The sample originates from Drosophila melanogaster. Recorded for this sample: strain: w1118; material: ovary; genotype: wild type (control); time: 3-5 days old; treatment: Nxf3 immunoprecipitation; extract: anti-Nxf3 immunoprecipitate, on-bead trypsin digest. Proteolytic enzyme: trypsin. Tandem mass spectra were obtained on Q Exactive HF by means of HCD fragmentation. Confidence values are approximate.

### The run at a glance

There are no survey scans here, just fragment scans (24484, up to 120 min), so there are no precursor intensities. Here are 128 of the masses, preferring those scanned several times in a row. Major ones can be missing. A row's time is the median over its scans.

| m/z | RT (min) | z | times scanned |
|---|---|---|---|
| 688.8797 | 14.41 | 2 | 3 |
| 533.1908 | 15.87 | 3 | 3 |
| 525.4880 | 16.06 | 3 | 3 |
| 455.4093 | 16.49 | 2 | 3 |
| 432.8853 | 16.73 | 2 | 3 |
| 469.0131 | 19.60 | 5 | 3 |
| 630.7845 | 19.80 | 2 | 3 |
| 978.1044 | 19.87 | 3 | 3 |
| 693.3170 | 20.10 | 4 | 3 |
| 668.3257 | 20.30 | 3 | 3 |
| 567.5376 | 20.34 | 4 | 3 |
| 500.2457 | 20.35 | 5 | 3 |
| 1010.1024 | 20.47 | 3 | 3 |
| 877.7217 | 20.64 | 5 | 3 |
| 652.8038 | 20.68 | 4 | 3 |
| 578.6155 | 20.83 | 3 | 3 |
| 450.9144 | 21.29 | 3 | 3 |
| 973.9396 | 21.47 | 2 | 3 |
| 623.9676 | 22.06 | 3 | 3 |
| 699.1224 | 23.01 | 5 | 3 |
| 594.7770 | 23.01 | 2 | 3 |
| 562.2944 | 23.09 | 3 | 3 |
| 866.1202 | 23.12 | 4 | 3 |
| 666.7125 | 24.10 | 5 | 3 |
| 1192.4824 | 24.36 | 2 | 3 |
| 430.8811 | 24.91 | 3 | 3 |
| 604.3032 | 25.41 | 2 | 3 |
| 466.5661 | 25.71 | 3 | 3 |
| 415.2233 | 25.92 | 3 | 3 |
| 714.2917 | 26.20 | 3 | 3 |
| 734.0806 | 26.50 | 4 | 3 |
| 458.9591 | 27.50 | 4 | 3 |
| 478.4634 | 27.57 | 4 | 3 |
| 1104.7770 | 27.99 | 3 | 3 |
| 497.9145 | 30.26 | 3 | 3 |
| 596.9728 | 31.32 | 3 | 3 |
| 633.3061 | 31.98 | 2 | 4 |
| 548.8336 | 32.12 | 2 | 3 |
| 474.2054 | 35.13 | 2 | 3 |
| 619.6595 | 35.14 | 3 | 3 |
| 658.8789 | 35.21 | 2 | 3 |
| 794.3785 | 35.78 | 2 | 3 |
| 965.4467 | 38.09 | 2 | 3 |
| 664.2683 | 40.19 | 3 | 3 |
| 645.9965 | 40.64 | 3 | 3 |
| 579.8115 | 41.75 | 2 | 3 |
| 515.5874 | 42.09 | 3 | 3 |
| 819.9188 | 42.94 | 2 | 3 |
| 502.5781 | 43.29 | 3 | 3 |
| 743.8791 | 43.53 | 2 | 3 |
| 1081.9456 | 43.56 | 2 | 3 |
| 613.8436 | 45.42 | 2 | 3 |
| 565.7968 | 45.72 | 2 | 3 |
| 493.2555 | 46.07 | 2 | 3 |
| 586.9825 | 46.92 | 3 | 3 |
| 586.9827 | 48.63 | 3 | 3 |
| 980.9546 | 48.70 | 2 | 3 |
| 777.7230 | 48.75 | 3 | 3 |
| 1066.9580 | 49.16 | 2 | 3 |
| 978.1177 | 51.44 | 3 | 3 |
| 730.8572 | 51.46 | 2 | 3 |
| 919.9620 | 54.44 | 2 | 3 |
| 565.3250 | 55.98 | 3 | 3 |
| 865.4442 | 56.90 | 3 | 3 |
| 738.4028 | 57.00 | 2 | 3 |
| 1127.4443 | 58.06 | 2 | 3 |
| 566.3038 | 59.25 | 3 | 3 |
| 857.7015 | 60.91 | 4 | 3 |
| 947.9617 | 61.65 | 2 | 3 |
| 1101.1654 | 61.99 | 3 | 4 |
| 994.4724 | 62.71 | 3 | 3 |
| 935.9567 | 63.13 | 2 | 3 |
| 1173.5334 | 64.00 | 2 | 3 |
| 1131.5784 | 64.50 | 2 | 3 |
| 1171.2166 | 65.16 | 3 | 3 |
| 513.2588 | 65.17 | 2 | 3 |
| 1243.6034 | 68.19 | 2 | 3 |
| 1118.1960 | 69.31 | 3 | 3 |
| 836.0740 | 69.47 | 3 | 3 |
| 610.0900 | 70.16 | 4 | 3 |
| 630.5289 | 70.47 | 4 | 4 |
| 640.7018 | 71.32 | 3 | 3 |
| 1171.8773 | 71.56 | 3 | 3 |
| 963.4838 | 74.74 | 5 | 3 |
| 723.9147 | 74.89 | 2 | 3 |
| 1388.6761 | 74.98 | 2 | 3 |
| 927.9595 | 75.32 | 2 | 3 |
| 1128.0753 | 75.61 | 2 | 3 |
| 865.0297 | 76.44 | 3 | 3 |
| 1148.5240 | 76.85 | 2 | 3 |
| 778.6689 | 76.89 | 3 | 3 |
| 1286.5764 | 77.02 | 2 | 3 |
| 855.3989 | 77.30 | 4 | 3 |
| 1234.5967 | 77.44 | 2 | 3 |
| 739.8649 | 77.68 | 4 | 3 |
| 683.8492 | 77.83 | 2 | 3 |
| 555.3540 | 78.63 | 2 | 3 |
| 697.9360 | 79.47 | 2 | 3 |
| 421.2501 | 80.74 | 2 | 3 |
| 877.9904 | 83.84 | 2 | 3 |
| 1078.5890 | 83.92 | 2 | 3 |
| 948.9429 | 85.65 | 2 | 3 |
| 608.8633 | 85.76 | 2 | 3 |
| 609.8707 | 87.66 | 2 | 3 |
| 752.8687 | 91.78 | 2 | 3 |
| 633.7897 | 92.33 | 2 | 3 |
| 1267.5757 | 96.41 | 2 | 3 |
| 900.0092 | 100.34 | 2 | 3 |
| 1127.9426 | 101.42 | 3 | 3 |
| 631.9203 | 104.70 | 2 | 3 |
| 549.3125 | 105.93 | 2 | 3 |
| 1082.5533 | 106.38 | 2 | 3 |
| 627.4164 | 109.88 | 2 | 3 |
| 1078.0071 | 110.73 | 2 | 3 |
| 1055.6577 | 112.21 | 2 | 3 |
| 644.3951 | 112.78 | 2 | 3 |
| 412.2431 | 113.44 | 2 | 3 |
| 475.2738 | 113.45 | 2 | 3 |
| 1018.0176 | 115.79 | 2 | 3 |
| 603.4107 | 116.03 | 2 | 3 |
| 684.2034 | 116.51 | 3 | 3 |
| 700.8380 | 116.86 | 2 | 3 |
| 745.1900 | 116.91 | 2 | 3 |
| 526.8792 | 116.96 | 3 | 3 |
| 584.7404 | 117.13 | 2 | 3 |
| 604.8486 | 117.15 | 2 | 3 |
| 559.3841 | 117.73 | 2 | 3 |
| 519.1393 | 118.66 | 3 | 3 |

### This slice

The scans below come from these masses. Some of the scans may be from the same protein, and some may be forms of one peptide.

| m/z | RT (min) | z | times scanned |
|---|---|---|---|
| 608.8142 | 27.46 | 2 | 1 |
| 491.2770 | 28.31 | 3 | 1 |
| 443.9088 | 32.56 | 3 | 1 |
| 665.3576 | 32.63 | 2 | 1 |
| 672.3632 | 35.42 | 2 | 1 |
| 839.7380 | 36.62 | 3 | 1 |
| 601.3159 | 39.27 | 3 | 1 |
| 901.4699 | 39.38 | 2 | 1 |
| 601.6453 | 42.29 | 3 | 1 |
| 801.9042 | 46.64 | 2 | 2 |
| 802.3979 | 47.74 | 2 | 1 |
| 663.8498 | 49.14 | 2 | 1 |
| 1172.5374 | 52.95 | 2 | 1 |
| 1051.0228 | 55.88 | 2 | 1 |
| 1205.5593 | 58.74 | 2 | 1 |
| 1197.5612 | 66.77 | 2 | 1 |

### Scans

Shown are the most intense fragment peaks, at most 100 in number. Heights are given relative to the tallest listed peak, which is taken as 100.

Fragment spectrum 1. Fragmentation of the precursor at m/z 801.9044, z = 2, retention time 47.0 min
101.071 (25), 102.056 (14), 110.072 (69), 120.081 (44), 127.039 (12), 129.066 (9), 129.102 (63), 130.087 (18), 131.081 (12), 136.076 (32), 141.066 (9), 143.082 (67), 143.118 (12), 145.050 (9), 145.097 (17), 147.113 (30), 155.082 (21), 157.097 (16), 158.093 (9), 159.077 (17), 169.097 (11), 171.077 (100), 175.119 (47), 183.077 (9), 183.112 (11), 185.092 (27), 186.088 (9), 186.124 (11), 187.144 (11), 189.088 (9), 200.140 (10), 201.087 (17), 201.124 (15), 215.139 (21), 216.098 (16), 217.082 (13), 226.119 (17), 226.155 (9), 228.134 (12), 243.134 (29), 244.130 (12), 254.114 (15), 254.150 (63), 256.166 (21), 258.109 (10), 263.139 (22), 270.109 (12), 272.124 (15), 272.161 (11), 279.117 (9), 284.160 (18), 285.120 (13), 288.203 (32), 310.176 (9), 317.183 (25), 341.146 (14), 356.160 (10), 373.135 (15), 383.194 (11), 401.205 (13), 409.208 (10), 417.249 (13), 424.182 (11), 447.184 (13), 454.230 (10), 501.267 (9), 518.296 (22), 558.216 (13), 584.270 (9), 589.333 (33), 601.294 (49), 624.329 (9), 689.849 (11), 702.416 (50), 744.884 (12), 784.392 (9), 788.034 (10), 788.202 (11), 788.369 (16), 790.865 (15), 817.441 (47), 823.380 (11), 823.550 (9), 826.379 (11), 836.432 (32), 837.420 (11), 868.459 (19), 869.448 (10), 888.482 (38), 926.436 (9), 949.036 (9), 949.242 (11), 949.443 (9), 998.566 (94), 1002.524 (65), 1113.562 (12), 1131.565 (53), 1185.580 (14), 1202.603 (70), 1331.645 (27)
Identified fragments:
ion	m/z
y11	1202.603
y9	1002.524
b3-H2O	254.150
y10	1131.565
y6	702.416
y7	817.441
y1	175.119
y8	888.482
y5	589.333
y2	288.203
y12	1331.645
y4	518.296
b2	159.077
y11-NH3	1185.580
immonium E	102.056
b4	401.205
y3	417.249
a2	131.081
y10-H2O	1113.562
b3	272.161
b4-H2O	383.194
b5-H2O	454.230
b2-H2O	141.066
y4-NH3	501.267
y1-NH3	158.093
Peptide call: GTLEAENADLATELR (high, 99%)
From: Myosin heavy chain, non-muscle (zip, Q99323)

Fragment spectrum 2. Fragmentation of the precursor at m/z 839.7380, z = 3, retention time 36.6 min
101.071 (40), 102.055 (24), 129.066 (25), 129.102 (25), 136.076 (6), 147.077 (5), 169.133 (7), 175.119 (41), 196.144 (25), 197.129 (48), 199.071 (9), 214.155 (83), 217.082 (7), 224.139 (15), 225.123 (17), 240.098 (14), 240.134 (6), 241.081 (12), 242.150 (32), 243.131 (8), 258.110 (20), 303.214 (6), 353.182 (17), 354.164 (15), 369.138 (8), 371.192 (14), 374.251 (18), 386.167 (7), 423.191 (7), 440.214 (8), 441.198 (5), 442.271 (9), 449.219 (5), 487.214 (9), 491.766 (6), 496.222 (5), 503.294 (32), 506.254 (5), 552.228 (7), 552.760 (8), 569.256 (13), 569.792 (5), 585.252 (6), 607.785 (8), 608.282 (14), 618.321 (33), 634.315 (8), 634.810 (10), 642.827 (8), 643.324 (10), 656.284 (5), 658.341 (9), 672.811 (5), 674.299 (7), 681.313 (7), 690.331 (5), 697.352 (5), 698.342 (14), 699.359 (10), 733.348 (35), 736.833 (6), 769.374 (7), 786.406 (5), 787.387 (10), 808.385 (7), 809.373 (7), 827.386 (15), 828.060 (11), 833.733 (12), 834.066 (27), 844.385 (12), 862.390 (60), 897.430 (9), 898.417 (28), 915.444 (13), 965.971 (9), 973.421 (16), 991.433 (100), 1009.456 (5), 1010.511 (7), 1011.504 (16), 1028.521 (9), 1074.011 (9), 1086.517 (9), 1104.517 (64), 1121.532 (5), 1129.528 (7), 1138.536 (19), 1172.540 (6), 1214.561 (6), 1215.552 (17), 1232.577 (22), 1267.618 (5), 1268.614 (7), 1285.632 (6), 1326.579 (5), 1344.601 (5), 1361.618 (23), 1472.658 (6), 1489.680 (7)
Identified fragments:
ion	m/z
y8	991.433
a2	214.155
y9	1104.517
y7	862.390
y1	175.119
a1	101.071
y6	733.348
y5	618.321
y4	503.294
b2	242.150
b8-NH3	898.417
precursor-NH3^3	834.066
immonium E	102.055
y11	1361.618
y10	1232.577
QE internal	258.110
y19^2	1138.536
y3	374.251
b2-NH3	225.123
y10-NH3	1215.552
b3-H2O	353.182
y8-H2O	973.421
b9-NH3	1011.504
b2-H2O	224.139
b3-NH3	354.164
b7-NH3	827.386
b6-NH3	698.342
QE-H2O internal	240.098
b3	371.192
y10-NH3^2	608.282
b5-H2O	569.256
b8	915.444
precursor-H2O^3	833.733
y7-H2O	844.385
b11-NH3^2	634.810
b11^2	643.324
ES-H2O internal	199.071
y8-H2O^2	487.214
b8-H2O	897.430
y16^2	965.971
b9	1028.521
y9-H2O	1086.517
y18^2	1074.011
y9^2	552.760
y10-H2O^2	607.785
b11-H2O^2	634.315
b4-H2O	440.214
y12	1489.680
y19-H2O^2	1129.528
y11^2	681.313
b9-H2O	1010.511
QEQ internal	386.167
b11-H2O M+1	1268.614
ES internal	217.082
y2	303.214
y10-H2O	1214.561
y12-NH3^2	736.833
y12-NH3	1472.658
b11	1285.632
b4-NH3	441.198
b8-H2O^2	449.219
b9-NH3^2	506.254
b10-H2O^2	569.792
y8^2	496.222
y11-NH3	1344.601
b11-H2O	1267.618
b6-H2O	697.352
Peptide call: QIESEKEALQEQLEEDDEAKR (high, 99%)
From: Myosin heavy chain, non-muscle (zip, Q99323)

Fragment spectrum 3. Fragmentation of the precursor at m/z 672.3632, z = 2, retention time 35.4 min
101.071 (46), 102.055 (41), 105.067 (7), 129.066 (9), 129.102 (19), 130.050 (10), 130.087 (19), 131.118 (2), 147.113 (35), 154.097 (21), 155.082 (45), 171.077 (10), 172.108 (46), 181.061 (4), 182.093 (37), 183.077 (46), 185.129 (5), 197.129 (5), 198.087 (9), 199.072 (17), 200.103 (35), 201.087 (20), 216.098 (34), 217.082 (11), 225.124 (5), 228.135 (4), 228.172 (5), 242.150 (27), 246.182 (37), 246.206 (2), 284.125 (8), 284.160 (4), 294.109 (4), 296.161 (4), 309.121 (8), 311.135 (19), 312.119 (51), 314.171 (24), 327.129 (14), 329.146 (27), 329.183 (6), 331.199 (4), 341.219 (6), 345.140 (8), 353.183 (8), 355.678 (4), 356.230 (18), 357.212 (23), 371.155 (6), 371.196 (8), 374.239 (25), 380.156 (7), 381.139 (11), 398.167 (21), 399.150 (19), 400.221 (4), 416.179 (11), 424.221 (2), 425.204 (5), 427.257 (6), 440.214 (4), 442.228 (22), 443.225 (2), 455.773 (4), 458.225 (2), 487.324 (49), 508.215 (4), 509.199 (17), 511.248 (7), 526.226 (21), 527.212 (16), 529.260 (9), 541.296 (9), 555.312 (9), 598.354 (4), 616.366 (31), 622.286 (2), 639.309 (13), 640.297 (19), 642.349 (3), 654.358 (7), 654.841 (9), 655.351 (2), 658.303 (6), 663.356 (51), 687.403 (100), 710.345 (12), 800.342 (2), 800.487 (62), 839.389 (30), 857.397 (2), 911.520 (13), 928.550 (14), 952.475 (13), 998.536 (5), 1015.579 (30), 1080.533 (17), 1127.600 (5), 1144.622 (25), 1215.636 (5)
Identified fragments:
ion	m/z
y6	687.403
y7	800.487
b3-NH3	312.119
precursor-H2O^2	663.356
y4	487.324
a1	101.071
b2-NH3	183.077
a2	172.108
immonium E	102.055
b2-H2O	182.093
y2	246.182
b2	200.103
y1	147.113
SQ internal	216.098
y5	616.366
y9	1015.579
b8-H2O	839.389
b3	329.146
QI internal	242.150
y10	1144.622
y3	374.239
IAE internal	314.171
y3-NH3	357.212
QIAE internal	442.228
b4-H2O	398.167
b5-H2O	526.226
AE internal	201.087
y1-H2O	129.102
b3-H2O	311.135
y1-NH3	130.087
b6-NH3	640.297
b4-NH3	399.150
y3-H2O	356.230
b10-H2O	1080.533
ES-H2O internal	199.072
b5-NH3	527.212
ESQ-H2O internal	327.129
y8	928.550
b6-H2O	639.309
b9-H2O	952.475
y8-NH3	911.520
b7-H2O	710.345
ES internal	217.082
b4	416.179
SQ-H2O internal	198.087
ESQ internal	345.140
LQV internal	341.219
SQI internal	329.183
IAEL internal	427.257
y10-NH3	1127.600
y2-H2O	228.172
IA internal	185.129
SQIA internal	400.221
y5-H2O	598.354
IAE-H2O internal	296.161
y8-H2O^2	455.773
QV internal	228.135
b8	857.397
ESQI internal	458.225
Peptide call: QAESQIAELQVK (high, 99%)
From: Myosin heavy chain, non-muscle (zip, Q99323)

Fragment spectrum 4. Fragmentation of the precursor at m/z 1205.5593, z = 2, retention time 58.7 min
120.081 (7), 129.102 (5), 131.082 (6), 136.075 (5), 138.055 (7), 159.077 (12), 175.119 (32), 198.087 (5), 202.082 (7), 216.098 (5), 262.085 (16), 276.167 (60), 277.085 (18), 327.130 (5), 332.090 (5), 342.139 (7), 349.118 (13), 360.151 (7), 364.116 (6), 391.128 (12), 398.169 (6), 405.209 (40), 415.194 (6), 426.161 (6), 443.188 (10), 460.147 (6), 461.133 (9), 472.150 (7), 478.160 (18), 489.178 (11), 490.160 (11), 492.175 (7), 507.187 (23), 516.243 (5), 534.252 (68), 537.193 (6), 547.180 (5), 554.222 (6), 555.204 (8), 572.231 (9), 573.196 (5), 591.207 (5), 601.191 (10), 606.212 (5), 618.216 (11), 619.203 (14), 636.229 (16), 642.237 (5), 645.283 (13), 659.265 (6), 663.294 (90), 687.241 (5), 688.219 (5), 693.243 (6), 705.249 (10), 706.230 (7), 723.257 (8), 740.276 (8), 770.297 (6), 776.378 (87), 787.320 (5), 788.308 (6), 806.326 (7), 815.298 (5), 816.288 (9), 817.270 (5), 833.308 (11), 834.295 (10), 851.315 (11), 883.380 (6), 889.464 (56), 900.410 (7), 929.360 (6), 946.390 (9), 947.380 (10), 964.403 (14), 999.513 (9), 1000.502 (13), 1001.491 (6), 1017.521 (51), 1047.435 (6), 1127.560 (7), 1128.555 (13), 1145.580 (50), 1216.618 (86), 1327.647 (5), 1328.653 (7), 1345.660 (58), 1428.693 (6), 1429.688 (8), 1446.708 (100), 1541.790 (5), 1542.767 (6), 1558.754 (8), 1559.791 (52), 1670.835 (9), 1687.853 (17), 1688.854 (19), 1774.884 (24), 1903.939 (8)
Identified fragments:
ion	m/z
y12	1446.708
y5	663.294
y6	776.378
y10	1216.618
y4	534.252
y2	276.167
y11	1345.660
y7	889.464
y13	1559.791
y8	1017.521
y9	1145.580
y3	405.209
y1	175.119
y15	1774.884
b5	507.187
y14 M+1	1688.854
M[Oxidation]E internal	277.085
SNM[Oxidation]E internal	478.160
y14	1687.853
b6	636.229
NM[Oxidation] internal	262.085
b6-NH3	619.203
b9	964.403
y9-NH3	1128.555
SNM[Oxidation] internal	349.118
y8-NH3	1000.502
y5-H2O	645.283
NM[Oxidation]E internal	391.128
b2	159.077
b8	851.315
b6-H2O	618.216
b5-H2O	489.178
b5-NH3	490.160
b8-H2O	833.308
b5-CH4SO	443.188
b9-NH3	947.380
b7-H2O	705.249
b8-NH3	834.295
b9-H2O	946.390
b6-CH4SO	572.231
y14-NH3	1670.835
y8-H2O	999.513
y16	1903.939
b7	723.257
y12-NH3	1429.688
b7-NH3	706.230
y11-H2O M+1	1328.653
b4	360.151
SN internal	202.082
y9-H2O	1127.560
b9-CH4SO	900.410
b4-H2O	342.139
M[Oxidation]ESQ internal	492.175
y12-H2O	1428.693
b7-CH4SO	659.265
M[Oxidation]ES internal	364.116
a2	131.082
b10-H2O	1047.435
y13-NH3	1542.767
y4-H2O	516.243
y11-H2O	1327.647
y13-H2O	1541.790
b8-CH4SO	787.320
SQ internal	216.098
SQ-H2O internal	198.087
Peptide call: SASNM[Oxidation]ESQLTEAQQLLEEETR (high, 99%)
From: Myosin heavy chain, non-muscle (zip, Q99323)

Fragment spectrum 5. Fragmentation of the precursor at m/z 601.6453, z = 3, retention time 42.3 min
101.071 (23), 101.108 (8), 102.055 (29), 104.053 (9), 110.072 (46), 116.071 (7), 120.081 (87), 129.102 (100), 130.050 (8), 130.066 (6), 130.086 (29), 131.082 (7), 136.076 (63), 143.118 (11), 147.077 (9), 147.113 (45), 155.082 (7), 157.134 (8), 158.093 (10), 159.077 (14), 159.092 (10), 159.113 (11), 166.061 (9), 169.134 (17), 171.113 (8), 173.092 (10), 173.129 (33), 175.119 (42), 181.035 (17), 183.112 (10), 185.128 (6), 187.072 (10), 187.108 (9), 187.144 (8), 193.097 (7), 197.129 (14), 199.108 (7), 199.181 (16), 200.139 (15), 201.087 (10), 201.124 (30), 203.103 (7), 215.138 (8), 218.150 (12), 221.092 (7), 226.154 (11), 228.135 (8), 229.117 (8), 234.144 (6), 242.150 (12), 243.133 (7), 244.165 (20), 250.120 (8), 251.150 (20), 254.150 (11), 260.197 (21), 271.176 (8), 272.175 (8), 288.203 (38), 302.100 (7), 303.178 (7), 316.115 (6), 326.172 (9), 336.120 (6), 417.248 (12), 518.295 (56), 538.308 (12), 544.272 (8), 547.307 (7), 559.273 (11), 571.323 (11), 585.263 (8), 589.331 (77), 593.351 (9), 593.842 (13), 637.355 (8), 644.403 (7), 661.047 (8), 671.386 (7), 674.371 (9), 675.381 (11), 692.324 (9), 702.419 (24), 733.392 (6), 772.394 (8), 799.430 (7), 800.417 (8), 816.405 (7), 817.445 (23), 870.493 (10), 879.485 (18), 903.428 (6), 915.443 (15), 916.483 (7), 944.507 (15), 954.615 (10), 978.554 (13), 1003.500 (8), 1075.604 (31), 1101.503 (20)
Against scan 1, this peptide measures about 200.12 Da heavier. Shared peaks include that scan's y1, y2, y3, y4, y5, y6 and y7.
Identified fragments:
ion	m/z
b3-H2O^2	120.081
y5	589.331
y4	518.295
y1	175.119
y2	288.203
immonium E	102.055
y6	702.419
y7	817.445
b11	1101.503
b2	200.139
b9	915.443
y3	417.248
y5-H2O	571.323
b2-NH3	183.112
y1-NH3	158.093
y2-NH3	271.176
y9	1003.500
b8	800.417
immonium K	101.108
N[Deamidated]AD internal	302.100
y7-H2O	799.430
AEN[Deamidated] internal	316.115
Peptide call: AKGTLEAEN[Deamidated]ADLATELR (high, 98%)
From: Myosin heavy chain, non-muscle (zip, Q99323)

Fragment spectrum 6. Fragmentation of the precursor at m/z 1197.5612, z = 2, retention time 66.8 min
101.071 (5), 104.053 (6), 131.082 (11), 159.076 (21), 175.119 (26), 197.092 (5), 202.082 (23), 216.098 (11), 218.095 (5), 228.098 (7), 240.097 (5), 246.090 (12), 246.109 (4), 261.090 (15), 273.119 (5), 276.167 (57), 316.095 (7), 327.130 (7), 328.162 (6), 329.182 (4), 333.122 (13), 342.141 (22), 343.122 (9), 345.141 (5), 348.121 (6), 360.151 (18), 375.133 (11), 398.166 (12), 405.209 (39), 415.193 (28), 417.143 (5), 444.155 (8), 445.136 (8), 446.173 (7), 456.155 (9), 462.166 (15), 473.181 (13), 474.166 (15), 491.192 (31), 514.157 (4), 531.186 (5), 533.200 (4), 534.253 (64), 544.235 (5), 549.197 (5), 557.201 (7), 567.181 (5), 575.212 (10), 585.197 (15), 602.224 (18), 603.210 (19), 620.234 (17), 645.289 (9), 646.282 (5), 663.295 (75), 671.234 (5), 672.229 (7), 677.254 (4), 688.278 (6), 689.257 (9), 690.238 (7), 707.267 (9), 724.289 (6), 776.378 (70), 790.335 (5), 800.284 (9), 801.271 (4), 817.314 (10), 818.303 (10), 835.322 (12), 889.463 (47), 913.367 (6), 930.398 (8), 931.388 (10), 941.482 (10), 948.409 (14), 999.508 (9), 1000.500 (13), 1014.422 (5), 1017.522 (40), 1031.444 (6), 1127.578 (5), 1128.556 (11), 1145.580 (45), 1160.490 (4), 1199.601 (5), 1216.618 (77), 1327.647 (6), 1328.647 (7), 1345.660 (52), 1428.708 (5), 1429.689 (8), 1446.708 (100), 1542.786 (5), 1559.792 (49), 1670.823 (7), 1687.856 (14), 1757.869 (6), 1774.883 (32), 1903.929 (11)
Compared with scan 4, the neutral mass is about 16.00 Da lighter. Recurring here: scan 4's y9, y10, y11, y12, y13, y14, y15 and y16. Shifted by that mass: that scan's b5 to 491.192, b6 to 620.234, b7 to 707.267, b8 to 835.322, b9 to 948.409.
Identified fragments:
ion	m/z
y12	1446.708
y10	1216.618
y5	663.295
y6	776.378
y4	534.253
y2	276.167
y11	1345.660
y13	1559.792
y7	889.463
y9	1145.580
y8	1017.522
y3	405.209
y15	1774.883
b5	491.192
y1	175.119
SN internal	202.082
b4-H2O	342.141
b2	159.076
b6-NH3	603.210
b4	360.151
b6-H2O	602.224
b6	620.234
SNME internal	462.166
b5-NH3	474.166
ME internal	261.090
b9	948.409
y14	1687.856
y8-NH3	1000.500
SNM internal	333.122
b5-H2O	473.181
b8	835.322
NM internal	246.090
NME internal	375.133
y9-NH3	1128.556
a2	131.082
y16	1903.929
SQ internal	216.098
b8-NH3	818.303
b9-NH3	931.388
b8-H2O	817.314
y8-H2O	999.508
b7	707.267
b7-H2O	689.257
y5-H2O	645.289
b4-NH3	343.122
b9-H2O	930.398
y12-NH3	1429.689
b7-NH3	690.238
y11-H2O M+1	1328.647
y14-NH3	1670.823
b3-H2O	228.098
ESQ-H2O internal	327.130
y11-H2O	1327.647
MES internal	348.121
y15-NH3	1757.869
immonium M	104.053
b10-H2O	1031.444
AQQ internal	328.162
immonium Q	101.071
y9-H2O	1127.578
y12-H2O	1428.708
ASN internal	273.119
NM-CO internal	218.095
ESQ internal	345.141
y10-NH3	1199.601
SQL internal	329.182
b11-H2O	1160.490
b3	246.109
Peptide call: SASNMESQLTEAQQLLEEETR (high, 99%)
From: Myosin heavy chain, non-muscle (zip, Q99323)

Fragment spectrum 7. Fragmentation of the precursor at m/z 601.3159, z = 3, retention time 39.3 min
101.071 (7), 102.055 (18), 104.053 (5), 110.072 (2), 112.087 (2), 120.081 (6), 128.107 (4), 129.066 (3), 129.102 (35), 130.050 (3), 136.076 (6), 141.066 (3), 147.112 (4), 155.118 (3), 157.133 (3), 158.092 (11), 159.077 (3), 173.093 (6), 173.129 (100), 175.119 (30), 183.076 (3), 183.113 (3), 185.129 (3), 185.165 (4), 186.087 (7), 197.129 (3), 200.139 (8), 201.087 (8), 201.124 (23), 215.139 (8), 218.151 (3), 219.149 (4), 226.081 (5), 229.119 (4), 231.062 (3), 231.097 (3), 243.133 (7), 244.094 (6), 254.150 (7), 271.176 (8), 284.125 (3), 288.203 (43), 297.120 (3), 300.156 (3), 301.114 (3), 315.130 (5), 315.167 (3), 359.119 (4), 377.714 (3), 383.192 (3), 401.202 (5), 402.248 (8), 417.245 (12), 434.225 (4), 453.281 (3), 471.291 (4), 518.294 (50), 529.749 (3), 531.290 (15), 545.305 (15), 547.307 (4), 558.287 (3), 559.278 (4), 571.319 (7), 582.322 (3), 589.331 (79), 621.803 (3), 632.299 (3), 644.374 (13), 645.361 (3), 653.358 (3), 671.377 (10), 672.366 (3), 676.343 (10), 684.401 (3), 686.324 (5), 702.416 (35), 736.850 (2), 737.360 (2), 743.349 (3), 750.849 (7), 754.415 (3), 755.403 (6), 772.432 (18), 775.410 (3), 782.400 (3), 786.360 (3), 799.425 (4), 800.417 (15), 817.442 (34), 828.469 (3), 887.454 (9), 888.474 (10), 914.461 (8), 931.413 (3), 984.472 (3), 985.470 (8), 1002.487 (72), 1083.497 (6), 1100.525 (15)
Against scan 5, this peptide measures about 0.99 Da lighter. The peaks in common include that scan's b8, y1, y2, y3, y4, y5, y6 and y7. Shifted by that mass: scan 5's b9 to 914.461, b11 to 1100.525.
Identified fragments:
ion	m/z
y5	589.331
y4	518.294
y2	288.203
y6	702.416
y7	817.442
y1	175.119
DL-CO internal	201.124
immonium E	102.055
b11	1100.525
b8	800.417
y3	417.245
y1-NH3	158.092
y8	888.474
b7	671.377
TL internal	215.139
b2	200.139
EA internal	201.087
b9	914.461
y2-NH3	271.176
NA internal	186.087
y5-H2O	571.319
LE internal	243.133
AT internal	173.093
b3-H2O^2	120.081
b11-NH3	1083.497
EN internal	244.094
GTLE internal	401.202
EN-H2O internal	226.081
AEN internal	315.130
y7-H2O	799.425
b5	471.291
DL internal	229.119
b6-H2O	582.322
b8-H2O	782.400
NAD internal	301.114
LA-CO internal	157.133
b2-NH3	183.113
GT-H2O internal	141.066
TE internal	231.097
AEN-H2O internal	297.120
b5-H2O	453.281
y6-H2O	684.401
GT internal	159.077
EA-H2O internal	183.076
TL-H2O internal	197.129
b7-H2O	653.358
ADL internal	300.156
LA internal	185.129
immonium R-NH3	112.087
Peptide call: AKGTLEAENADLATELR (high, 98%)
From: Myosin heavy chain, non-muscle (zip, Q99323)

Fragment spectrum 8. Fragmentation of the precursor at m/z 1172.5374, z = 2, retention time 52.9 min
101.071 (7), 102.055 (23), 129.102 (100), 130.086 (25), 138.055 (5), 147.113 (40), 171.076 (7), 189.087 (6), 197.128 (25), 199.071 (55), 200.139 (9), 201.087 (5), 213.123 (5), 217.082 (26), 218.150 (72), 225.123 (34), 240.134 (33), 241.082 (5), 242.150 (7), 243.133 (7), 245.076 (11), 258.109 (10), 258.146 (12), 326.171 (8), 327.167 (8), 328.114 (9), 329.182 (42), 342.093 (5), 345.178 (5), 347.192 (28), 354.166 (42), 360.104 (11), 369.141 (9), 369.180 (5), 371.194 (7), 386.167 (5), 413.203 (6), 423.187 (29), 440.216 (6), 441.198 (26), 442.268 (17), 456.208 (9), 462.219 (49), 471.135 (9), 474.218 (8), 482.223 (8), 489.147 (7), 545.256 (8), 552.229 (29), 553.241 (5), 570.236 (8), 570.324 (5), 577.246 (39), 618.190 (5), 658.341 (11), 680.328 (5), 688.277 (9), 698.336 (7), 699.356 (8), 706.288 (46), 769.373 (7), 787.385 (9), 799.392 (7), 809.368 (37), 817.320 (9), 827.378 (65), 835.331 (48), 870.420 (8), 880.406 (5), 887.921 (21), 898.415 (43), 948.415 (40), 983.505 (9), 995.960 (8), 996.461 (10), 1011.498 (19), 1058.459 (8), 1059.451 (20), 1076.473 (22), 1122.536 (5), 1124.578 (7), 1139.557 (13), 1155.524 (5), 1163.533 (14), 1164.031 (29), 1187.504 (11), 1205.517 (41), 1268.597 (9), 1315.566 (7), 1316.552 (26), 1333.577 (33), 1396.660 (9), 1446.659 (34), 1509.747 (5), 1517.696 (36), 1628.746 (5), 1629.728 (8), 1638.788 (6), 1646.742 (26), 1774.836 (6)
Identified fragments:
ion	m/z
y1-H2O	129.102
y2	218.150
b7	827.378
ES-H2O internal	199.071
y4	462.219
y7	835.331
y6	706.288
b8	898.415
y3-H2O	329.182
b3	354.166
y10	1205.517
y1	147.113
y8	948.415
y5	577.246
b7-H2O	809.368
y13	1517.696
b2	225.123
y12	1446.659
EK-H2O internal	240.134
y11	1333.577
precursor-NH3^2	1164.031
b4-H2O	423.187
b5-H2O	552.229
y3	347.192
y11-NH3	1316.552
ES internal	217.082
b4	441.198
y14	1646.742
y1-NH3	130.086
a2	197.128
immonium E	102.055
y9	1076.473
y15^2	887.921
y9-NH3	1059.451
b9	1011.498
KEAL internal	442.268
precursor-H2O^2	1163.533
b10	1139.557
EK internal	258.146
y10-H2O	1187.504
ED internal	245.076
EDD internal	360.104
y17^2 M+1	996.461
QE internal	258.109
y7-H2O	817.320
a9	983.505
y6-H2O	688.277
b12	1396.660
y2-H2O	200.139
b11	1268.597
ESEK internal	474.218
a8	870.420
a3	326.171
y17^2	995.960
b5	570.236
y9-H2O	1058.459
SEK-H2O internal	327.167
EEDD internal	489.147
y11-H2O	1315.566
LQ internal	242.150
b6	698.336
IE internal	243.133
LQE internal	371.194
immonium Q	101.071
a4	413.203
b14	1638.788
y15	1774.836
ES-CO internal	189.087
EDD-H2O internal	342.093
SEK internal	345.178
EA internal	201.087
b10-NH3	1122.536
b13	1509.747
b8-H2O	880.406
QEQ internal	386.167
b6-H2O	680.328
Peptide call: [Gln->pyro-Glu]-QIESEKEALQEQLEEDDEAK (high, 99%)
From: Myosin heavy chain, non-muscle (zip, Q99323)

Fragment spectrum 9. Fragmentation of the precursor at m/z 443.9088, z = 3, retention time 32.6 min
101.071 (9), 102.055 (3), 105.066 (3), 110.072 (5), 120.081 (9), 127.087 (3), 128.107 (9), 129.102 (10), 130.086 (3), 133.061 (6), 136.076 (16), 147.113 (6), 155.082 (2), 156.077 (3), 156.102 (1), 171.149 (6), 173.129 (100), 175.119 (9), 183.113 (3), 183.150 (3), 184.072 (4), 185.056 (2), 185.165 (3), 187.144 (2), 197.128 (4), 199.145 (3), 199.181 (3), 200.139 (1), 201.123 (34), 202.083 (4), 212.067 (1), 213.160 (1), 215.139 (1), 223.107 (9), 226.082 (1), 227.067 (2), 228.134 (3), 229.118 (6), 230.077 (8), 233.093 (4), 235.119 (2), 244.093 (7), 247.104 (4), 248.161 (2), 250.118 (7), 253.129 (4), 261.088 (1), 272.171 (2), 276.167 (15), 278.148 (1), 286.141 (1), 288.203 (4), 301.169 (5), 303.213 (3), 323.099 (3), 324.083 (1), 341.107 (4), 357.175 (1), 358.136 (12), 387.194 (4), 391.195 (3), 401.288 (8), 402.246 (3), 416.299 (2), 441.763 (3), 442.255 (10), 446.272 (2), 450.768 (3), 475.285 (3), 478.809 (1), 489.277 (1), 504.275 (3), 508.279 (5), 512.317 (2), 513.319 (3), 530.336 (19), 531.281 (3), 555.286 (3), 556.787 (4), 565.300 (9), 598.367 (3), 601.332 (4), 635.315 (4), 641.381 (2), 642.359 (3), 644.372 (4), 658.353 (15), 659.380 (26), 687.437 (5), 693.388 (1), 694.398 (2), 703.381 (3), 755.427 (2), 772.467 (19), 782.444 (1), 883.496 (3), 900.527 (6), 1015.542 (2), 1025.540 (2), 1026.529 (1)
Identified fragments:
ion	m/z
a2	173.129
b2	201.123
y5	659.380
y4	530.336
y6	772.467
NDQ internal	358.136
y1-H2O	129.102
y7-NH3^2	442.255
immonium Q	101.071
y9^2	565.300
ND internal	230.077
DQ internal	244.093
y7	900.527
y1	147.113
y8^2	508.279
y9-NH3^2	556.787
ND-CO internal	202.083
immonium E	102.055
y7-H2O^2	441.763
b2-H2O	183.113
y2	303.213
y7-NH3	883.496
y5-NH3	642.359
IN internal	228.134
y7^2	450.768
y1-NH3	130.086
y4-NH3	513.319
y3	416.299
y8	1015.542
y5-H2O	641.381
y6-NH3	755.427
y3-NH3^2	200.139
DQL internal	357.175
Peptide call: SINDQLENLRK (high, 99%)
From: Myosin heavy chain, non-muscle (zip, Q99323)

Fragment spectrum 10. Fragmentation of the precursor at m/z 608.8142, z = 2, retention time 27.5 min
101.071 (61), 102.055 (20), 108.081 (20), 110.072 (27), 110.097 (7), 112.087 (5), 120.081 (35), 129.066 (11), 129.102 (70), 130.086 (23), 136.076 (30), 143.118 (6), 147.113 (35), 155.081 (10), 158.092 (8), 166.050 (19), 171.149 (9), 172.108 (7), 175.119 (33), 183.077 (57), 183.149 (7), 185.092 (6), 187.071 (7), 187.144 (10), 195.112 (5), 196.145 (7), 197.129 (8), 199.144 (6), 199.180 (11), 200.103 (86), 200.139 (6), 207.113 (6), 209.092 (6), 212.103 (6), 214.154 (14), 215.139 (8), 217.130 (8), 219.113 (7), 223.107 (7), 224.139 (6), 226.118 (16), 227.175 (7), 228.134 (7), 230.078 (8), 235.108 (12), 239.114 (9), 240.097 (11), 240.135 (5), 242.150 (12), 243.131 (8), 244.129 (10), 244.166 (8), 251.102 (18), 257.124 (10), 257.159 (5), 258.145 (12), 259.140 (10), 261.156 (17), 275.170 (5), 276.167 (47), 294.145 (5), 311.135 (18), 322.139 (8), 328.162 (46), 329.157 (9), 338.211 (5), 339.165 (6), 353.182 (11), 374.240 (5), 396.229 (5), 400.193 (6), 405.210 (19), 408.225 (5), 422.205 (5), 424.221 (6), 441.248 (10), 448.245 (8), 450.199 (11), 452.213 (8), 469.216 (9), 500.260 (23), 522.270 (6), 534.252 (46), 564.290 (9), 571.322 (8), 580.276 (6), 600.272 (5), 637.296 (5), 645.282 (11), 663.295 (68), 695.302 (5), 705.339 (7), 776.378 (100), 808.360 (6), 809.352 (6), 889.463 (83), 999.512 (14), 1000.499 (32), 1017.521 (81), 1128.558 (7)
Against scan 6, the neutral mass is about 1177.49 Da lighter. Recurring here: scan 6's y1, y2, y3, y4, y5, y6, y7 and y8.
Identified fragments:
ion	m/z
y6	776.378
b2	200.103
y7	889.463
y8	1017.521
y5	663.295
immonium Q	101.071
b2-NH3	183.077
y2	276.167
b3	328.162
y4	534.252
y1	175.119
y8-NH3	1000.499
y8-H2O^2	500.260
immonium E	102.055
y3	405.210
b3-NH3	311.135
QL-CO internal	214.154
y8-H2O	999.512
QL internal	242.150
y5-H2O	645.282
LL-CO internal	199.180
y2-NH3	259.140
QQ internal	257.124
b4	441.248
y9-H2O^2	564.290
y1-NH3	158.092
y9-NH3	1128.558
a2	172.108
LL internal	227.175
b4-NH3	424.221
immonium R-NH3	112.087
Peptide call: AQQLLEEETR (high, 99%)
From: Myosin heavy chain, non-muscle (zip, Q99323)

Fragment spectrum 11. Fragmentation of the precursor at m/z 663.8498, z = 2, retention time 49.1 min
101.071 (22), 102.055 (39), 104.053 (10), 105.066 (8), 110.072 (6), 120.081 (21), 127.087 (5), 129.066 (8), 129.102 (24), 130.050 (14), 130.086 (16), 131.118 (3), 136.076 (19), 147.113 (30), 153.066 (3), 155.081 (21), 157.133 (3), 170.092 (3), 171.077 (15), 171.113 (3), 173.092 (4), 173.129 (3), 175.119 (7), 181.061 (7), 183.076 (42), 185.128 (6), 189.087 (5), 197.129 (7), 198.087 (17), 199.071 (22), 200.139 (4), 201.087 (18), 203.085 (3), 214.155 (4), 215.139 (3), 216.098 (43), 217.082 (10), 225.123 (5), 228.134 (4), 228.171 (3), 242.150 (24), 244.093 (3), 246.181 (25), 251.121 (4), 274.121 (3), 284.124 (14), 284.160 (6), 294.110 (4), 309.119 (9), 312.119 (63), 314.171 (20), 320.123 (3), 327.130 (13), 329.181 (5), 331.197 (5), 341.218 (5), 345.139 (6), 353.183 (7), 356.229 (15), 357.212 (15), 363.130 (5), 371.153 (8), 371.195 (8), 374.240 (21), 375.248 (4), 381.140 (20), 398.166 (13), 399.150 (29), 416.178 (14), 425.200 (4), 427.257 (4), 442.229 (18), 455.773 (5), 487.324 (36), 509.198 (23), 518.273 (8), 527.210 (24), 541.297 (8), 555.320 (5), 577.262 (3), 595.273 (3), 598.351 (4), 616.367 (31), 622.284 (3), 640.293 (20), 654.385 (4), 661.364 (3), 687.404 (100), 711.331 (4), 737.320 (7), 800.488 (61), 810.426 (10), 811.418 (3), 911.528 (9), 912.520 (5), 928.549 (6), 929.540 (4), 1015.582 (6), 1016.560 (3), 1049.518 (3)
Against scan 3, the neutral mass is about 17.03 Da lighter. Shared peaks include scan 3's y2, y3, y4, y5, y6, y7, y8 and y9. Shifted by that mass: that scan's b2 to 183.076, b3 to 312.119, b4 to 399.150.
Identified fragments:
ion	m/z
y6	687.404
b3	312.119
y7	800.488
SQ internal	216.098
b2	183.076
immonium E	102.055
y4	487.324
y5	616.367
y1	147.113
b4	399.150
y2	246.181
y1-H2O	129.102
QI internal	242.150
b5	527.210
b5-H2O	509.198
immonium Q	101.071
ES-H2O internal	199.071
y3	374.240
a2	155.081
IAE internal	314.171
b4-H2O	381.140
b6	640.293
QIAE internal	442.229
AE internal	201.087
SQ-H2O internal	198.087
y1-NH3	130.086
y3-NH3	357.212
y3-H2O	356.229
a3	284.124
AESQ internal	416.178
ESQ-H2O internal	327.130
ES internal	217.082
y8-NH3	911.528
a4	371.153
ELQ internal	371.195
ELQ-H2O internal	353.183
y9	1015.582
y8	928.549
ESQ internal	345.139
IA internal	185.128
y8-H2O^2	455.773
LQV internal	341.218
ES-CO internal	189.087
SQI internal	329.181
QV internal	228.134
b3-H2O	294.110
QV-CO internal	200.139
y5-H2O	598.351
IAEL internal	427.257
AE-CO internal	173.092
b7	711.331
QI-CO internal	214.155
y2-H2O	228.171
b6-H2O	622.284
IA-CO internal	157.133
Peptide call: [Gln->pyro-Glu]-QAESQIAELQVK (high, 99%)
From: Myosin heavy chain, non-muscle (zip, Q99323)

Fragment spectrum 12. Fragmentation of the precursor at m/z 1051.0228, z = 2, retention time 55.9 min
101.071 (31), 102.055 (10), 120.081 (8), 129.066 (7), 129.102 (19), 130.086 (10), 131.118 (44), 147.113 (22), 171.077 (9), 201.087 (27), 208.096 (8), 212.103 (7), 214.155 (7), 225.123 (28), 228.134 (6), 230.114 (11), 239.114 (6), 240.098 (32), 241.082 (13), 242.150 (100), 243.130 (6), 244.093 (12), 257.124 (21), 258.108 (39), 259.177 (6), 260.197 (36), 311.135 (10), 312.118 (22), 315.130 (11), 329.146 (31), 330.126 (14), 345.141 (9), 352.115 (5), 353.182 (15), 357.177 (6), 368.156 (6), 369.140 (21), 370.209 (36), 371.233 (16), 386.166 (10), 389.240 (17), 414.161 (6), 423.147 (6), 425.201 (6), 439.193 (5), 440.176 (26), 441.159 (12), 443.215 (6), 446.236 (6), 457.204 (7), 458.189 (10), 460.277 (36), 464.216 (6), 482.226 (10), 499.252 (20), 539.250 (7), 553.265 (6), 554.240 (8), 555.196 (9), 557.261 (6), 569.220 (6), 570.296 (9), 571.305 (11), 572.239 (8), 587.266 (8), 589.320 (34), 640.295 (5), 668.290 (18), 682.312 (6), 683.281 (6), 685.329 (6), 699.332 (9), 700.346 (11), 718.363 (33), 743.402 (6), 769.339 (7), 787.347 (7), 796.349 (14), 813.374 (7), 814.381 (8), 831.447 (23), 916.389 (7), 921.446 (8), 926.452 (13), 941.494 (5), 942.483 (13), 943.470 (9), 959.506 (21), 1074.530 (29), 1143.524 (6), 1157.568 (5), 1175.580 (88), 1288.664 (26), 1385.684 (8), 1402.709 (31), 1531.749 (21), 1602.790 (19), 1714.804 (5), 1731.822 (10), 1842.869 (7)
Identified fragments:
ion	m/z
b2	242.150
y10	1175.580
QE internal	258.108
b3	370.209
y2	260.197
y4	460.277
y5	589.320
y6	718.363
QE-H2O internal	240.098
immonium Q	101.071
y12	1402.709
QEA internal	329.146
y9	1074.530
b2-NH3	225.123
EA internal	201.087
y11	1288.664
y7	831.447
y1	147.113
y13	1531.749
QQ internal	257.124
y8	959.506
b4	499.252
y14	1602.790
y1-H2O	129.102
y3	389.240
y3-H2O	371.233
b3-NH3	353.182
b7-NH3	796.349
b8	926.452
y8-NH3	942.483
EN internal	244.093
y6-H2O	700.346
QE-CO internal	230.114
y5-H2O	571.305
AEN internal	315.130
QEA-H2O internal	311.135
immonium E	102.055
b4-NH3	482.226
QEAE internal	458.189
y1-NH3	130.086
y15	1731.822
QQE internal	386.166
TN[Deamidated]Q internal	345.141
b6	699.332
y16-H2O^2	921.446
y12-NH3	1385.684
b7	813.374
QQEA internal	457.204
a2	214.155
y16-NH3	1842.869
QQE-H2O internal	368.156
b5-NH3	553.265
LEEA internal	443.215
ENI internal	357.177
NI internal	228.134
y8-H2O	941.494
y15-NH3	1714.804
y10-H2O	1157.568
Peptide call: LQQEAENITN[Deamidated]QLEEAELK (high, 99%)
From: Myosin heavy chain, non-muscle (zip, Q99323)

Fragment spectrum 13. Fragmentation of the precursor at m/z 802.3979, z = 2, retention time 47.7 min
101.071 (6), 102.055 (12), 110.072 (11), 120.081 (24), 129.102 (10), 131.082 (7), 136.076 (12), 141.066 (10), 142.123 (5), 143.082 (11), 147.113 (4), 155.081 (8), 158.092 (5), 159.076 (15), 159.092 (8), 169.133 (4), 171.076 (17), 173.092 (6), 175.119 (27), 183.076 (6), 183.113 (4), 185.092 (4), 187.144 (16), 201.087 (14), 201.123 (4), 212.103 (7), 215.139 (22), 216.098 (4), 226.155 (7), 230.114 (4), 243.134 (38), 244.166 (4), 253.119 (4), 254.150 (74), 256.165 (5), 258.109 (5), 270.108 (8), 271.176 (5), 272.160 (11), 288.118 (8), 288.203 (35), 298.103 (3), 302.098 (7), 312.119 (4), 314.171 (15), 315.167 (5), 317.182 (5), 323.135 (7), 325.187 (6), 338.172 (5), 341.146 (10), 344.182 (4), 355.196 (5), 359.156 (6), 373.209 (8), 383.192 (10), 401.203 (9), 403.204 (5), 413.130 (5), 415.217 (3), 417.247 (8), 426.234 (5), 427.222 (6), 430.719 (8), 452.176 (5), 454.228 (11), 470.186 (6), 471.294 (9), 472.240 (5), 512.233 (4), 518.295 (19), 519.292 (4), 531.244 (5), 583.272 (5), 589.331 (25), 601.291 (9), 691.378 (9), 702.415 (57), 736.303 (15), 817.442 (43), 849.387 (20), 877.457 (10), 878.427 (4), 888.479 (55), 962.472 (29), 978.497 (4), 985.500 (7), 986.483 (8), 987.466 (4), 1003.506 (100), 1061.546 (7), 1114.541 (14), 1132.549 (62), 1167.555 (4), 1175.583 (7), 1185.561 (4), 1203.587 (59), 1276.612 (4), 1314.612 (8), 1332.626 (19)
Relative to scan 1, the neutral mass is about 0.99 Da heavier. Shared peaks include that scan's y1, y2, y3, y4, y5, y6, y7 and y8. Moved by the same mass: scan 1's y9 to 1003.506, y10 to 1132.549, y11 to 1203.587, y12 to 1332.626.
Identified fragments:
ion	m/z
y9	1003.506
b3-H2O	254.150
y10	1132.549
y11	1203.587
y6	702.415
y8	888.479
y7	817.442
LE internal	243.134
y2	288.203
y1	175.119
y5	589.331
TL internal	215.139
y4	518.295
y12	1332.626
TL-CO internal	187.144
LEA internal	314.171
b2	159.076
EA internal	201.087
y10-H2O	1114.541
immonium E	102.055
b3	272.160
b5-H2O	454.228
b2-H2O	141.066
b4-H2O	383.192
b4	401.203
a4	373.209
y12-H2O	1314.612
y3	417.247
AT-H2O internal	155.081
y9-NH3	986.483
N[Deamidated]AD internal	302.098
a2	131.082
y9-H2O	985.500
AT internal	173.092
EA-H2O internal	183.076
b6-H2O	583.272
y1-NH3	158.092
y2-NH3	271.176
b5	472.240
TLE internal	344.182
a3	244.166
TLEA internal	415.217
Peptide call: GTLEAEN[Deamidated]ADLATELR (high, 99%)
From: Myosin heavy chain, non-muscle (zip, Q99323)

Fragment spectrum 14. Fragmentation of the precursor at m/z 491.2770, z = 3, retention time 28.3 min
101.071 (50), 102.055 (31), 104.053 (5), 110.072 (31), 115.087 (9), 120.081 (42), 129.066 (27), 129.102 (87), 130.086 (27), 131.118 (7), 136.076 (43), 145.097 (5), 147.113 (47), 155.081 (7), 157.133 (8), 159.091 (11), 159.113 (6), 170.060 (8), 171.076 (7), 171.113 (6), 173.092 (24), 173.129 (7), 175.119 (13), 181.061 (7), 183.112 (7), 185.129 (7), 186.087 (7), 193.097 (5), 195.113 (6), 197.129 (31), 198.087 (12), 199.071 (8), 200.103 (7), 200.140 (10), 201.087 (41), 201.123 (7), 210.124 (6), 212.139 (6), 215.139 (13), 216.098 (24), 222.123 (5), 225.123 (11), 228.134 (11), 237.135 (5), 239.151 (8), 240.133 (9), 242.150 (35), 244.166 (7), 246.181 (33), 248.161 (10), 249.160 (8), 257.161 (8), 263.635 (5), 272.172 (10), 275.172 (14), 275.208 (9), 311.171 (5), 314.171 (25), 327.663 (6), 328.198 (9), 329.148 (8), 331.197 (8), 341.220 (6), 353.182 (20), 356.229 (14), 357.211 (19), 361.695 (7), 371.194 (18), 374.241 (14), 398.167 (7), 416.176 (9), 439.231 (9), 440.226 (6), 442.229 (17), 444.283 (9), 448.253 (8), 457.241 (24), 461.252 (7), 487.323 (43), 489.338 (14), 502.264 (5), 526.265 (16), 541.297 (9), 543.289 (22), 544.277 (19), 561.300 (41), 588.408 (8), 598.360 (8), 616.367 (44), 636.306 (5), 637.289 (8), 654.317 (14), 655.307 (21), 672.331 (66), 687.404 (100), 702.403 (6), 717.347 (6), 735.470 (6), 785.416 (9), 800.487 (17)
Relative to scan 3, this peptide measures about 128.10 Da heavier. The peaks in common include scan 3's y1, y2, y3, y4, y5, y6 and y7. Moved by the same mass: scan 3's b2 to 328.198 (b3 here), b3 to 457.241 (b4 here), b4 to 544.277 (b5 here).
Identified fragments:
ion	m/z
y6	687.404
y1-H2O	129.102
b6	672.331
immonium Q	101.071
y1	147.113
y5	616.367
y4	487.323
b2-H2O^2	120.081
y2	246.181
immonium E	102.055
y1-NH3	130.086
IAE internal	314.171
b4	457.241
b6-NH3	655.307
ELQ-H2O internal	353.182
b5	544.277
y3-NH3	357.211
ELQ internal	371.194
y7	800.487
QIAE internal	442.229
b5-H2O	526.265
y3-H2O	356.229
b6-H2O	654.317
y3	374.241
b3	328.198
b7	785.416
b2-NH3	240.133
QAES internal	416.176
b4-H2O	439.231
y5-H2O	598.360
b2	257.161
b2-H2O	239.151
QAE internal	329.148
y4^2	244.166
LQV internal	341.220
b6-H2O^2	327.663
b3-NH3	311.171
b5-H2O^2	263.635
Peptide call: KQAESQIAELQVK (high, 99%)
From: Myosin heavy chain, non-muscle (zip, Q99323)

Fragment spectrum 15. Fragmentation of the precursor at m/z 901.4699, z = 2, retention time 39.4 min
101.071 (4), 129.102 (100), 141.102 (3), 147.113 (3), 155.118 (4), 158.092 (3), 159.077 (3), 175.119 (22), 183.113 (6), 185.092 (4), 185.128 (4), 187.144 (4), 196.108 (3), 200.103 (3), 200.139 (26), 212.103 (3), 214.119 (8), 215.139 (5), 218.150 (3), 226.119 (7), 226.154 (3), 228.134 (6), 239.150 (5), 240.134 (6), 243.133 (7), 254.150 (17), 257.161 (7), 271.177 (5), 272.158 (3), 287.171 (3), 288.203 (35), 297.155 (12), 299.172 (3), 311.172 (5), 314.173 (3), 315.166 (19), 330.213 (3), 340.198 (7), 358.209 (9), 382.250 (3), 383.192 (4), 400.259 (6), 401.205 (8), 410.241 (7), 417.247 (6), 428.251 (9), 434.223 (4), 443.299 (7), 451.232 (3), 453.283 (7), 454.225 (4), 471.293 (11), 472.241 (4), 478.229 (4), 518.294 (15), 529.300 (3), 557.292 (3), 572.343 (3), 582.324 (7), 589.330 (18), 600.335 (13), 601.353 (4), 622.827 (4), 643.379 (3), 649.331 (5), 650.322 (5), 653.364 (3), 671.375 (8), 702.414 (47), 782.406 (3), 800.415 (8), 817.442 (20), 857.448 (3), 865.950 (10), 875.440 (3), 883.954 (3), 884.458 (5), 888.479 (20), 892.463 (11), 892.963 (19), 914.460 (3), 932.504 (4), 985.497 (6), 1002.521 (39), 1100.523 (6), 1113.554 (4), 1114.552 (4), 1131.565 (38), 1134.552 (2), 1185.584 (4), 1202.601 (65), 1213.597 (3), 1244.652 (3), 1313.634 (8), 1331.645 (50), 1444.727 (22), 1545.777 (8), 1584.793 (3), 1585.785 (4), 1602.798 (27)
Same neutral mass as scan 7, in a different charge state and at about the same time. Recurring here: scan 7's y1, y2, y3, y4, y5, y6, y7 and y8.
Identified fragments:
ion	m/z
y11	1202.601
y12	1331.645
y6	702.414
y9	1002.521
y10	1131.565
y2	288.203
y15	1602.798
b2	200.139
y1	175.119
y13	1444.727
y8	888.479
y7	817.442
precursor-NH3^2	892.963
y5	589.330
GTL-H2O internal	254.150
y4	518.294
b6	600.335
b5	471.293
precursor-H2O^2	892.463
y16^2	865.950
b4	358.209
b8	800.415
y14	1545.777
b7	671.375
y12-H2O	1313.634
GTLE internal	401.205
a5	443.299
b4-H2O	340.198
b3	257.161
LE internal	243.133
b6-H2O	582.324
b5-H2O	453.283
y3	417.247
b2-NH3	183.113
b10	985.497
b3-NH3	240.134
b11	1100.523
TL internal	215.139
y2-NH3	271.177
b3-H2O	239.150
y10-H2O M+1	1114.552
y10-H2O	1113.554
TL-CO internal	187.144
LA internal	185.128
y11-NH3	1185.584
y15-NH3	1585.785
LEA internal	314.173
GTL internal	272.158
y1-NH3	158.092
GT internal	159.077
a6	572.343
b9	914.460
y15-H2O	1584.793
b12	1213.597
a4	330.213
b8-H2O	782.406
a7	643.379
b7-H2O	653.364
KGT internal	287.171
Peptide call: AKGTLEAENADLATELR (high, 99%)
From: Myosin heavy chain, non-muscle (zip, Q99323)

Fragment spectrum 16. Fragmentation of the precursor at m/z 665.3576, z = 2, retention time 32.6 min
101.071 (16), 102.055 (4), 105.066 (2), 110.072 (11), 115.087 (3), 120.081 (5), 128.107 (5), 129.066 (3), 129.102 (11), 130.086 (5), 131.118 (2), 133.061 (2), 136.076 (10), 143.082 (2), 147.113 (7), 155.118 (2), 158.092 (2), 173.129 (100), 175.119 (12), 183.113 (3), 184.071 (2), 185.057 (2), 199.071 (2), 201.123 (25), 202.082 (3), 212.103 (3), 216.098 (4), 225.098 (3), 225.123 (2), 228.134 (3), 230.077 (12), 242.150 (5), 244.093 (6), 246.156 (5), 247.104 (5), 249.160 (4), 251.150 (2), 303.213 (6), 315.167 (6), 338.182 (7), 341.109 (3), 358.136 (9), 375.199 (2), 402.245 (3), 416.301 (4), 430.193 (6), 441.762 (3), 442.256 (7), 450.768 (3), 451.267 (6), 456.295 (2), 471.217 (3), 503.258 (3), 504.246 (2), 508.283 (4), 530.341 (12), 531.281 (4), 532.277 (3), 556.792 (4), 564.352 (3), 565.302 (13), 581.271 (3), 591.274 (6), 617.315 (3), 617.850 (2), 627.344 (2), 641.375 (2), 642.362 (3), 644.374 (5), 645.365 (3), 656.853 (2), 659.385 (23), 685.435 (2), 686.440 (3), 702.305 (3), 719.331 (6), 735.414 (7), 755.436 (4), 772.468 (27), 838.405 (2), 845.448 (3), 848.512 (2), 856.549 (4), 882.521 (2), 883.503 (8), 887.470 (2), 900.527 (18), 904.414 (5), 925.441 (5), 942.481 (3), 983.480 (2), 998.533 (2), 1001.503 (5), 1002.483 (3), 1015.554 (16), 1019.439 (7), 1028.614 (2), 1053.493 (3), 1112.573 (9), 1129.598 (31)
The same neutral mass as scan 9, at another charge and at about the same time. The peaks in common include that scan's y4, y5, y6, y7, y7^2, y8, y8^2 and y9^2.
Identified fragments:
ion	m/z
a2	173.129
y9	1129.598
y6	772.468
b2	201.123
y5	659.385
y7	900.527
immonium Q	101.071
y8	1015.554
y9^2	565.302
y4	530.341
ND internal	230.077
y1-H2O	129.102
y9-NH3	1112.573
NDQ internal	358.136
y7-NH3	883.503
y7-NH3^2	442.256
y1	147.113
y2	303.213
DQ internal	244.093
b3	315.167
b4	430.193
QL internal	242.150
y1-NH3	130.086
y8^2	508.283
DQ-CO internal	216.098
y9-NH3^2	556.792
y3	416.301
immonium E	102.055
y6-NH3	755.436
ND-CO internal	202.082
INDQ internal	471.217
IN internal	228.134
y5-NH3	642.362
y7^2	450.768
y7-H2O^2	441.762
b2-H2O	183.113
y8-NH3	998.533
y5-H2O	641.375
precursor-NH3^2	656.853
y7-H2O	882.521
Peptide call: SINDQLENLRK (high, 99%)
From: Myosin heavy chain, non-muscle (zip, Q99323)

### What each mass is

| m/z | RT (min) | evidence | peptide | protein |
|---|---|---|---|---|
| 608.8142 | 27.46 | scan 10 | AQQLLEEETR | zip |
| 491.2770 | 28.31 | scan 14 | KQAESQIAELQVK | zip |
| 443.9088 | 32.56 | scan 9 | SINDQLENLRK | zip |
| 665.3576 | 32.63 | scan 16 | SINDQLENLRK | zip |
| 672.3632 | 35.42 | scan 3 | QAESQIAELQVK | zip |
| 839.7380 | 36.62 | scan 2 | QIESEKEALQEQLEEDDEAKR | zip |
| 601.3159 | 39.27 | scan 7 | AKGTLEAENADLATELR | zip |
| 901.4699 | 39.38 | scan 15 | AKGTLEAENADLATELR | zip |
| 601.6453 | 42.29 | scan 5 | AKGTLEAEN[Deamidated]ADLATELR | zip |
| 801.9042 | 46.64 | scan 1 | GTLEAENADLATELR | zip |
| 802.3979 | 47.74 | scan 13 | GTLEAEN[Deamidated]ADLATELR | zip |
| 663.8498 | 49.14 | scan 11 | [Gln->pyro-Glu]-QAESQIAELQVK | zip |
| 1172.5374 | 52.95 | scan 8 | [Gln->pyro-Glu]-QIESEKEALQEQLEEDDEAK | zip |
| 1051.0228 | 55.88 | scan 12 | LQQEAENITN[Deamidated]QLEEAELK | zip |
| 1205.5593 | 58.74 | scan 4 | SASNM[Oxidation]ESQLTEAQQLLEEETR | zip |
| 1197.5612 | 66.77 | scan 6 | SASNMESQLTEAQQLLEEETR | zip |

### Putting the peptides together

- Scans 1, 2, 3, 4, 5, 6, 7, 8, 9, 10, 11, 12, 13, 14, 15 and 16: 10 peptides of Myosin heavy chain, non-muscle (zip, Q99323). These scans cover residues 1291-1301, 1309-1325, 1339-1351, 1369-1386, 1393-1413 and 1424-1444 of its 2057 residues.